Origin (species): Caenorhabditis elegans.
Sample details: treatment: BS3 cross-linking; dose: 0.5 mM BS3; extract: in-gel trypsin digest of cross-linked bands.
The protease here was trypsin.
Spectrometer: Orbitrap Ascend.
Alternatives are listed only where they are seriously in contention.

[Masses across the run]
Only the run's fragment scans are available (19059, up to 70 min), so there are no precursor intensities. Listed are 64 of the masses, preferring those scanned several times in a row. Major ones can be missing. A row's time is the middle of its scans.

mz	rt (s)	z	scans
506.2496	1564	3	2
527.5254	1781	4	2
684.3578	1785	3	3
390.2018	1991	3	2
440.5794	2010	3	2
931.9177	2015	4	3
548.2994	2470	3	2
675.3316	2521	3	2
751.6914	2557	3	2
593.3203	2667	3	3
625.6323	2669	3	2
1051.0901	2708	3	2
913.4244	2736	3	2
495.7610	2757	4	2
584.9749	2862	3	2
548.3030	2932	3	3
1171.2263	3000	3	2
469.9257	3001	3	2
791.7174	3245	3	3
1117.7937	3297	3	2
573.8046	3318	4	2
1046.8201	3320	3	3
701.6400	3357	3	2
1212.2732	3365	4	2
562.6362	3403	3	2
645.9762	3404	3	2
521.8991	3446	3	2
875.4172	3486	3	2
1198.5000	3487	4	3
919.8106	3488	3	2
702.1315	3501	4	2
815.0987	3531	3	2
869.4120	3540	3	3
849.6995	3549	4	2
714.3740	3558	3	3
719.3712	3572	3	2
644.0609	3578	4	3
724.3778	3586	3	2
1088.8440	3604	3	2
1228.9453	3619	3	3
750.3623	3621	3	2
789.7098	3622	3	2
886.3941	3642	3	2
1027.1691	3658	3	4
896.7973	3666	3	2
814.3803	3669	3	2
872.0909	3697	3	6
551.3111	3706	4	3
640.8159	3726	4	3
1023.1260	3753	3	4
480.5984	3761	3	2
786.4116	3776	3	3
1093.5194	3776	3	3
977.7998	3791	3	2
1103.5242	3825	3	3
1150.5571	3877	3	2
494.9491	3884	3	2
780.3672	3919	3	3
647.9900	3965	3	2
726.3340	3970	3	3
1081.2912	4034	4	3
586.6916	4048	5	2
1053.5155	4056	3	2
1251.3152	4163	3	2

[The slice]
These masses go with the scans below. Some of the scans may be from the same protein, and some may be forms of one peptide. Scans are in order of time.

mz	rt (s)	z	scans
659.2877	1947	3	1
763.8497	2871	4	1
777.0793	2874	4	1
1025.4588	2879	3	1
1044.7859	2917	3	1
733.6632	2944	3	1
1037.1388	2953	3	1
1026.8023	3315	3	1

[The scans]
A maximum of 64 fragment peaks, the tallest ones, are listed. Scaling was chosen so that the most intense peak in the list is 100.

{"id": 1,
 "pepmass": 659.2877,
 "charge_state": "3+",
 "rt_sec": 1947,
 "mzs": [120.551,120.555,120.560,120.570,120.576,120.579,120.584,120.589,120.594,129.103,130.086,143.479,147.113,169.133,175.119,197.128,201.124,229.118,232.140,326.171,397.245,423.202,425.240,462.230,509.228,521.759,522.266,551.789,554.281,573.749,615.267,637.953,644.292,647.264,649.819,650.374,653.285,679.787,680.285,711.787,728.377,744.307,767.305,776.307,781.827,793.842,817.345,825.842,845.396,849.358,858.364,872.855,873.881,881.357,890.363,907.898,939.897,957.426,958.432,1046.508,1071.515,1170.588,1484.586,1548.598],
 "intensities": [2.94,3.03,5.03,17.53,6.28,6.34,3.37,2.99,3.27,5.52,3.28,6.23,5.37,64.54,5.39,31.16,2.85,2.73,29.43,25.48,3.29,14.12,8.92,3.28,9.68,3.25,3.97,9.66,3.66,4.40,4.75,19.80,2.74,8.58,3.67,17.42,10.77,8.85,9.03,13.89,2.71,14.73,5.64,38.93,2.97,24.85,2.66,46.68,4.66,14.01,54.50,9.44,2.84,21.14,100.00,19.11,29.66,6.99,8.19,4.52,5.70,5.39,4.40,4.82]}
Assigned peaks: {"175.12": "y1", "232.14": "y2", "845.40": "y7", "423.20": "y7 2+", "509.23": "y9 2+", "573.75": "y10 2+", "647.26": "y11 2+", "711.79": "y12 2+", "776.31": "y13 2+", "825.84": "y14 2+", "890.36": "y15 2+", "939.90": "y16 2+", "197.13": "b2", "326.17": "b3", "425.24": "b4", "554.28": "b5", "872.86": "b15 2+", "615.27": "y11-CH4SO 2+", "679.79": "y12-CH4SO 2+", "744.31": "y13-CH4SO 2+", "767.31": "y13-H2O 2+", "793.84": "y14-CH4SO 2+", "858.36": "y15-CH4SO 2+", "881.36": "y15-H2O 2+", "907.90": "y16-CH4SO 2+", "169.13": "a2", "397.25": "a4", "637.95": "parent-CH4SO 3+", "653.29": "parent-H2O 3+", "201.12": "int(VE-CO)", "229.12": "int(VE)", "680.29": "y12-CH4SO 2+ isotope"}
Proposed peptide: PVEVEEM[Oxidation]EGDNNRNDGR
Confidence in the match: 99%

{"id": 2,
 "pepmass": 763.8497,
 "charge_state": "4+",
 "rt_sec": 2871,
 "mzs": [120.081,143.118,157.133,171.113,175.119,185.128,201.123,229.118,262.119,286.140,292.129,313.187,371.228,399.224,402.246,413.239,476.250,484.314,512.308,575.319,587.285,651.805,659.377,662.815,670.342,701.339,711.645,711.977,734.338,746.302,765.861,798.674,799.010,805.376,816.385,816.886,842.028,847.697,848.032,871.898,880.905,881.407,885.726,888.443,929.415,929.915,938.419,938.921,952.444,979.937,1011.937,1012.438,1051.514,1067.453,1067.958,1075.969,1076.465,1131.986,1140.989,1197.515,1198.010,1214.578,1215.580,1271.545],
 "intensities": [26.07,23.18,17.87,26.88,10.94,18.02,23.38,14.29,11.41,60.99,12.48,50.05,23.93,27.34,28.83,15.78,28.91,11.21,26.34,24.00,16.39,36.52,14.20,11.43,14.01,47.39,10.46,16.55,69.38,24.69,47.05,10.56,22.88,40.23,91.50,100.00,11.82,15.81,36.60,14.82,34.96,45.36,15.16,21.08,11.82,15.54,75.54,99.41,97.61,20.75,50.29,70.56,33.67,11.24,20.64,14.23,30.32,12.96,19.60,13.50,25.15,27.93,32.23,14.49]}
Assigned peaks: {"175.12": "y1", "402.25": "y3", "587.29": "y9 2+", "651.81": "y10 2+", "701.34": "y11 2+", "765.86": "y12 2+", "816.39": "y13 2+", "880.91": "y14 2+", "938.42": "y15 2+", "1011.94": "y16 2+", "1075.97": "y17 2+", "1197.52": "y19 2+", "798.67": "y19 3+", "847.70": "y20 3+", "171.11": "b2", "286.14": "b3", "399.22": "b4", "512.31": "b5", "659.38": "b6", "871.90": "y14-H2O 2+", "929.42": "y15-H2O 2+", "929.92": "y15-NH3 2+", "979.94": "y16-CH4SO 2+", "1067.45": "y17-NH3 2+", "143.12": "a2", "371.23": "a4", "484.31": "a5", "413.24": "int(ADIL)", "120.08": "immonium F", "799.01": "y19 3+ isotope", "816.89": "y13 2+ isotope", "848.03": "y20 3+ isotope", "881.41": "y14 2+ isotope", "938.92": "y15 2+ isotope", "1012.44": "y16 2+ isotope", "1067.96": "y17-NH3 2+ isotope", "1076.47": "y17 2+ isotope", "1198.01": "y19 2+ isotope"}
Proposed peptide: VADILFNEQM[Oxidation]DETEVEERNEQDVQR
Confidence in the match: 99%

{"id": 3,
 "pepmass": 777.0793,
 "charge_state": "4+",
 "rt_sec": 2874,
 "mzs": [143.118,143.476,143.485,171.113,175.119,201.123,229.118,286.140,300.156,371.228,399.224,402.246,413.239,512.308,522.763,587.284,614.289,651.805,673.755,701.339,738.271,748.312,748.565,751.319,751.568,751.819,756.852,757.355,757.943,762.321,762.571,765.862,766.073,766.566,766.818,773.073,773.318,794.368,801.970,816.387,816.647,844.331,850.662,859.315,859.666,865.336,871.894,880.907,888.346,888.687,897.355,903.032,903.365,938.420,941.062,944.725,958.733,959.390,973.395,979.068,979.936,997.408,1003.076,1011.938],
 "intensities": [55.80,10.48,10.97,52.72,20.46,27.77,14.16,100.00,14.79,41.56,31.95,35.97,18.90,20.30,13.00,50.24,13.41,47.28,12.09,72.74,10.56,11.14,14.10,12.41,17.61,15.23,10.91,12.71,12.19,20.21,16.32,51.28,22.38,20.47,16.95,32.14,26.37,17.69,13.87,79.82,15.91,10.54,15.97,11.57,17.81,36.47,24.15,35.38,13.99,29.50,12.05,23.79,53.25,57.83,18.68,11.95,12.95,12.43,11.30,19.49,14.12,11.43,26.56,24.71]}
Relative to scan 2, the neutral mass is about 52.92 Da heavier. Shared peaks include that scan's y9 2+, y10 2+, y11 2+, y12 2+, y13 2+, y14 2+, y15 2+ and y16 2+. Shifted by that mass, divided by the ion's charge: scan 2's y20 3+ to 865.34.
Assigned peaks: {"175.12": "y1", "402.25": "y3", "522.76": "y8 2+", "587.28": "y9 2+", "651.81": "y10 2+", "701.34": "y11 2+", "765.86": "y12 2+", "816.39": "y13 2+", "880.91": "y14 2+", "938.42": "y15 2+", "1011.94": "y16 2+", "865.34": "y20 3+", "903.03": "y21 3+", "979.07": "y23 3+", "171.11": "b2", "286.14": "b3", "399.22": "b4", "512.31": "b5", "757.36": "y6-NH3", "756.85": "y12-H2O 2+", "871.89": "y14-H2O 2+", "979.94": "y16-CH4SO 2+", "143.12": "a2", "371.23": "a4", "201.12": "int(DI-CO)", "229.12": "int(DI)", "300.16": "int(ADI)", "413.24": "int(ADIL)", "903.37": "y21 3+ isotope"}
Proposed peptide: VADILFNEQM[Oxidation]DETEVEERNEQDVQR, carrying an iron(III) ion in place of three protons (+52.911 Da) at an undetermined site
Confidence in the match: 90%

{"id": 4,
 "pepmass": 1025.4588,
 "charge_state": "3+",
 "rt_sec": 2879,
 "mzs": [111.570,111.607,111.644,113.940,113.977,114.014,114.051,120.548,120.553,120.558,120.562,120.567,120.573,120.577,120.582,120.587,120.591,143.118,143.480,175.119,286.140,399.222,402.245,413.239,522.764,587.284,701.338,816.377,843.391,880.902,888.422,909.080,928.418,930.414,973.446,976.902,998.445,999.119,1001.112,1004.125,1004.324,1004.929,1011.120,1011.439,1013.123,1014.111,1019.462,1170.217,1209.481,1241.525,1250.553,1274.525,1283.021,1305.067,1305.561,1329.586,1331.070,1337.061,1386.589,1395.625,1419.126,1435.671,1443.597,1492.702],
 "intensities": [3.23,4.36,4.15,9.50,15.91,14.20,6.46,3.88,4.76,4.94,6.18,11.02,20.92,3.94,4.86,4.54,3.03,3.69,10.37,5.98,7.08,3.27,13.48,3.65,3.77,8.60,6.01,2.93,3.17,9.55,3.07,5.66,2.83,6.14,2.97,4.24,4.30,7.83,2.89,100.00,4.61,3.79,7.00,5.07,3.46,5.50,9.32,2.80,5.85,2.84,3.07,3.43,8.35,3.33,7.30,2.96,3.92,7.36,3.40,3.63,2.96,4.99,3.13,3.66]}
Assigned peaks: {"175.12": "y1", "402.25": "y3", "888.42": "y7", "522.76": "y8 2+", "587.28": "y9 2+", "701.34": "y11 2+", "816.38": "y13 2+", "880.90": "y14 2+", "930.41": "y22 3+", "286.14": "b3", "399.22": "b4", "1443.60": "b12", "1337.06": "b22 2+", "1386.59": "b23 2+", "1329.59": "y21-H2O 2+", "143.12": "a2", "1004.13": "parent-CH4SO 3+", "1019.46": "parent-H2O 3+", "413.24": "int(ADIL)"}
Proposed peptide: VADILFNEQM[Oxidation]DETEVEERNEQDVQR with a sodium ion in place of a proton (+21.982 Da); the site is not settled
Confidence in the match: 40%

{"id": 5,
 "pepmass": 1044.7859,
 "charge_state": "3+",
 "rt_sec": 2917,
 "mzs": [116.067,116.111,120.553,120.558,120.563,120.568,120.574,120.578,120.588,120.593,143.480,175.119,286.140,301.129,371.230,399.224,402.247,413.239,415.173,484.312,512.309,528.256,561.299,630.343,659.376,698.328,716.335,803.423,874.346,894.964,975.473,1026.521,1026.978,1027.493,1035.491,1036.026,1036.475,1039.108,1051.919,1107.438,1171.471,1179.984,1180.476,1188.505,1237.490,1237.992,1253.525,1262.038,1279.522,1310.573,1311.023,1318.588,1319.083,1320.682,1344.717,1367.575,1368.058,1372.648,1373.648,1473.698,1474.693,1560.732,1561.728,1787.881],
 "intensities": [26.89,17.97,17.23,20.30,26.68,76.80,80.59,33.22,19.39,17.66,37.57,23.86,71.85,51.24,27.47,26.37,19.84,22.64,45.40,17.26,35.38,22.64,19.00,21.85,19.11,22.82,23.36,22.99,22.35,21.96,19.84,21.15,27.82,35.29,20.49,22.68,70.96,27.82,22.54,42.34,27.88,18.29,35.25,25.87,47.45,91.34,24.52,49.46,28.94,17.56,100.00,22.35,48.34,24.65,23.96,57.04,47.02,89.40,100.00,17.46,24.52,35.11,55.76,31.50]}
Relative to scan 2, the neutral mass is about 79.97 Da heavier. Shared peaks include scan 2's b3, b4, b5, b6, y1 and y3. Moved by the same mass, divided by the ion's charge: that scan's y16 2+ to 1051.92, y19 2+ to 1237.49.
Assigned peaks: {"175.12": "y1", "402.25": "y3", "1051.92": "y16 2+", "1180.48": "y18 2+", "1237.49": "y19 2+", "1311.02": "y20 2+", "1367.58": "y21 2+", "286.14": "b3", "399.22": "b4", "512.31": "b5", "659.38": "b6", "1179.98": "b19 2+", "1026.52": "y8-H2O", "1027.49": "y8-NH3", "1107.44": "y17-NH3 2+", "1188.51": "y19-H3PO4 2+", "1262.04": "y20-H3PO4 2+", "1318.59": "y21-H3PO4 2+", "1171.47": "b19-NH3 2+", "371.23": "a4", "484.31": "a5", "1039.11": "parent-NH3 3+", "413.24": "int(ADIL)", "528.26": "int(RNEQ)", "1237.99": "y19 2+ isotope", "1319.08": "y21-H3PO4 2+ isotope"}
Proposed peptide: VADILFNEQM[Oxidation]DET[Phospho]EVEERNEQDVQR
Confidence in the match: 60%

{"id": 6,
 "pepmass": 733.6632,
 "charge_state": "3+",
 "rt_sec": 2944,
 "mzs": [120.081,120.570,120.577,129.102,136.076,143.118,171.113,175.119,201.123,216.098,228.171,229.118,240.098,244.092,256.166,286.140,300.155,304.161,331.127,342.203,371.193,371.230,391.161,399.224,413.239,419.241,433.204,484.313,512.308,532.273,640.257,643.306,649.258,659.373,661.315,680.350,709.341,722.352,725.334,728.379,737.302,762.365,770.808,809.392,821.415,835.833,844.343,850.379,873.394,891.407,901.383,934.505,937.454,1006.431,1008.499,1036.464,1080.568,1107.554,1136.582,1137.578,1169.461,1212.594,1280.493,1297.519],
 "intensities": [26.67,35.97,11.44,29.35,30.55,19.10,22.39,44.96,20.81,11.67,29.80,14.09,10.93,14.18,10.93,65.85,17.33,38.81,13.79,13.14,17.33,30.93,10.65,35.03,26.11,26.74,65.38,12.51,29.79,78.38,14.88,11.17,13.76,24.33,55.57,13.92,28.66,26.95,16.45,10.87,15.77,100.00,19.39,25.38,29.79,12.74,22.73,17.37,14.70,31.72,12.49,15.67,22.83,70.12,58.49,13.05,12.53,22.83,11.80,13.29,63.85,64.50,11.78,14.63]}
Compared with scan 2, this peptide measures about 853.40 Da lighter. Shared peaks include that scan's b2, b3, b4, b5, b6 and y1. Shifted by that mass, divided by the ion's charge: scan 2's y17 2+ to 649.26 (y10 2+ here), y19 2+ to 770.81 (y12 2+ here).
Assigned peaks: {"175.12": "y1", "304.16": "y2", "433.20": "y3", "532.27": "y4", "661.32": "y5", "762.37": "y6", "891.41": "y7", "1006.43": "y8", "1169.46": "y9", "1297.52": "y10", "649.26": "y10 2+", "770.81": "y12 2+", "844.34": "y13 2+", "171.11": "b2", "286.14": "b3", "399.22": "b4", "512.31": "b5", "659.37": "b6", "643.31": "y5-H2O", "873.39": "y7-H2O", "1280.49": "y10-NH3", "640.26": "y10-H2O 2+", "835.83": "y13-NH3 2+", "143.12": "a2", "371.23": "a4", "484.31": "a5", "201.12": "int(DI-CO)", "216.10": "int(NE-CO)", "229.12": "int(DI)", "244.09": "int(NE)", "300.16": "int(ADI)", "342.20": "int(DIL)", "391.16": "int(FNE)", "413.24": "int(ADIL)", "120.08": "immonium F"}
Proposed peptide: VADILFNEQM[Dioxidation]DETEVEER
Confidence in the match: 90%

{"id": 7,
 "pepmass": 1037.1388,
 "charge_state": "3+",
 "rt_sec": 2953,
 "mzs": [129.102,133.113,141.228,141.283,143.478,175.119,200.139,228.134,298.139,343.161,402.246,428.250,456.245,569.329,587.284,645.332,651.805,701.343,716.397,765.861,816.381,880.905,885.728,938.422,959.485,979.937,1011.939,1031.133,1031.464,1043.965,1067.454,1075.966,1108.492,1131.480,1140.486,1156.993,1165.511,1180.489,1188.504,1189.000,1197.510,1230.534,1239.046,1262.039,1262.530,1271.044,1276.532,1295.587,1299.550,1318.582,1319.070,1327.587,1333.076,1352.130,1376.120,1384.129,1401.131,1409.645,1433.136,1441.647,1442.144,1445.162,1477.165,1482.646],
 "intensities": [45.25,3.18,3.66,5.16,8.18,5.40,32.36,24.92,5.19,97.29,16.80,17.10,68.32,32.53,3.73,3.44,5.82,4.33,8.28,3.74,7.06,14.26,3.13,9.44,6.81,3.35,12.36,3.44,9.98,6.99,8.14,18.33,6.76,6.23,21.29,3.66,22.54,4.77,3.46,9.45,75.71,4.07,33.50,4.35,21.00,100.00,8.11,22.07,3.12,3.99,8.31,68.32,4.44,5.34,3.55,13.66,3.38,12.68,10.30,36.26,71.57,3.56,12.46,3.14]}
Relative to scan 2, the neutral mass is about 57.02 Da heavier. Recurring here: scan 2's y11 2+, y12 2+, y13 2+, y14 2+, y15 2+, y16 2+, y17 2+ and y19 2+. Shifted by that mass: that scan's b2 to 228.13, b3 to 343.16, b4 to 456.25, b5 to 569.33, b6 to 716.40.
Assigned peaks: {"175.12": "y1", "402.25": "y3", "645.33": "y5", "587.28": "y9 2+", "651.81": "y10 2+", "701.34": "y11 2+", "765.86": "y12 2+", "816.38": "y13 2+", "880.91": "y14 2+", "938.42": "y15 2+", "1011.94": "y16 2+", "1075.97": "y17 2+", "1140.49": "y18 2+", "1197.51": "y19 2+", "1271.04": "y20 2+", "1327.59": "y21 2+", "1384.13": "y22 2+", "1441.65": "y23 2+", "1477.17": "y24 2+", "228.13": "b2", "343.16": "b3", "456.25": "b4", "569.33": "b5", "716.40": "b6", "959.49": "b8", "979.94": "y16-CH4SO 2+", "1043.97": "y17-CH4SO 2+", "1067.45": "y17-NH3 2+", "1108.49": "y18-CH4SO 2+", "1131.48": "y18-H2O 2+", "1165.51": "y19-CH4SO 2+", "1188.50": "y19-H2O 2+", "1189.00": "y19-NH3 2+", "1239.05": "y20-CH4SO 2+", "1262.04": "y20-H2O 2+", "1262.53": "y20-NH3 2+", "1295.59": "y21-CH4SO 2+", "1318.58": "y21-H2O 2+", "1319.07": "y21-NH3 2+", "1352.13": "y22-CH4SO 2+", "1409.65": "y23-CH4SO 2+", "1433.14": "y23-NH3 2+", "1445.16": "y24-CH4SO 2+", "129.10": "a1", "200.14": "a2", "428.25": "a4", "1031.13": "parent-H2O 3+", "1031.46": "parent-NH3 3+", "1442.14": "y23 2+ isotope"}
Proposed peptide: [Carbamidomethyl]-VADILFNEQM[Oxidation]DETEVEERNEQDVQR
Confidence in the match: 90%

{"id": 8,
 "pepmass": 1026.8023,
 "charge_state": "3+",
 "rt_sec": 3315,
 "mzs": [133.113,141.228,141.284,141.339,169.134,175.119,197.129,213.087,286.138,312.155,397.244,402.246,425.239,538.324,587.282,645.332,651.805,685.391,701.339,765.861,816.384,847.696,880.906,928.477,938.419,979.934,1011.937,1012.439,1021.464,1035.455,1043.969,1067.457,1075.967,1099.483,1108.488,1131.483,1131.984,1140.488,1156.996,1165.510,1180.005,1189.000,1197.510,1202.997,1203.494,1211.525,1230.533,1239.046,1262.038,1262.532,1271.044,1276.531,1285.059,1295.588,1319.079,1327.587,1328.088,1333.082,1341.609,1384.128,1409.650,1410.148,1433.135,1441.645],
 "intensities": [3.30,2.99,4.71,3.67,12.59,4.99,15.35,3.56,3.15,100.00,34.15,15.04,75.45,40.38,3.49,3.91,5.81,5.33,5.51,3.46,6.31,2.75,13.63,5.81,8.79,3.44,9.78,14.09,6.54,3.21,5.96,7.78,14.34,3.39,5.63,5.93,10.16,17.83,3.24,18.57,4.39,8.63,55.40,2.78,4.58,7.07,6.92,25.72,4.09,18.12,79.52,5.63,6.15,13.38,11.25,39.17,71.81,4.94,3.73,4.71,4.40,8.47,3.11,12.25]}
Compared with scan 2, the neutral mass is about 26.02 Da heavier. Shared peaks include that scan's y11 2+, y12 2+, y13 2+, y14 2+, y15 2+, y16 2+, y17 2+ and y19 2+. Shifted by that mass: that scan's b2 to 197.13, b3 to 312.16, b4 to 425.24, b5 to 538.32, b6 to 685.39.
Assigned peaks: {"175.12": "y1", "402.25": "y3", "645.33": "y5", "587.28": "y9 2+", "651.81": "y10 2+", "701.34": "y11 2+", "765.86": "y12 2+", "816.38": "y13 2+", "880.91": "y14 2+", "938.42": "y15 2+", "1011.94": "y16 2+", "1075.97": "y17 2+", "1140.49": "y18 2+", "1197.51": "y19 2+", "1271.04": "y20 2+", "1327.59": "y21 2+", "1384.13": "y22 2+", "1441.65": "y23 2+", "197.13": "b2", "312.16": "b3", "425.24": "b4", "538.32": "b5", "685.39": "b6", "928.48": "b8", "979.93": "y16-CH4SO 2+", "1043.97": "y17-CH4SO 2+", "1067.46": "y17-NH3 2+", "1108.49": "y18-CH4SO 2+", "1131.48": "y18-H2O 2+", "1131.98": "y18-NH3 2+", "1165.51": "y19-CH4SO 2+", "1189.00": "y19-NH3 2+", "1239.05": "y20-CH4SO 2+", "1262.04": "y20-H2O 2+", "1262.53": "y20-NH3 2+", "1295.59": "y21-CH4SO 2+", "1319.08": "y21-NH3 2+", "1409.65": "y23-CH4SO 2+", "1433.14": "y23-NH3 2+", "169.13": "a2", "397.24": "a4", "1012.44": "y16 2+ isotope", "1328.09": "y21 2+ isotope", "1410.15": "y23-CH4SO 2+ isotope"}
Proposed peptide: [Delta:H(2)C(2)]-VADILFNEQM[Oxidation]DETEVEERNEQDVQR
Confidence in the match: 90%

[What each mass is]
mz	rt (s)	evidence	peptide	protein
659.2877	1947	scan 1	PVEVEEM[Oxidation]EGDNNRNDGR	dpy-26
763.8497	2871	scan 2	VADILFNEQM[Oxidation]DETEVEERNEQDVQR	dpy-26
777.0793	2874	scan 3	VADILFNEQM[Oxidation]DETEVEERNEQDVQR with an iron(III) ion in place of three protons (+52.911 Da); the site is not settled	dpy-26
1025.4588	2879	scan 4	VADILFNEQM[Oxidation]DETEVEERNEQDVQR with a sodium ion in place of a proton (+21.982 Da) (unlocalised) (only a guess)	dpy-26, if the peptide is right
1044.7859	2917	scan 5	VADILFNEQM[Oxidation]DET[Phospho]EVEERNEQDVQR (uncertain)	dpy-26, if the peptide is right
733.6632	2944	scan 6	VADILFNEQM[Dioxidation]DETEVEER	dpy-26
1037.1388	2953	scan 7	[Carbamidomethyl]-VADILFNEQM[Oxidation]DETEVEERNEQDVQR	dpy-26
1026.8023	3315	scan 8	[Delta:H(2)C(2)]-VADILFNEQM[Oxidation]DETEVEERNEQDVQR	dpy-26

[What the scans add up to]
- Scans 1, 2, 3, 6, 7 and 8: 3 peptides of Condensin complex subunit dpy-26 (dpy-26, G5EGE9). These scans cover residues 668-709 of its 1263 residues. Scans 4 and 5 may belong here too.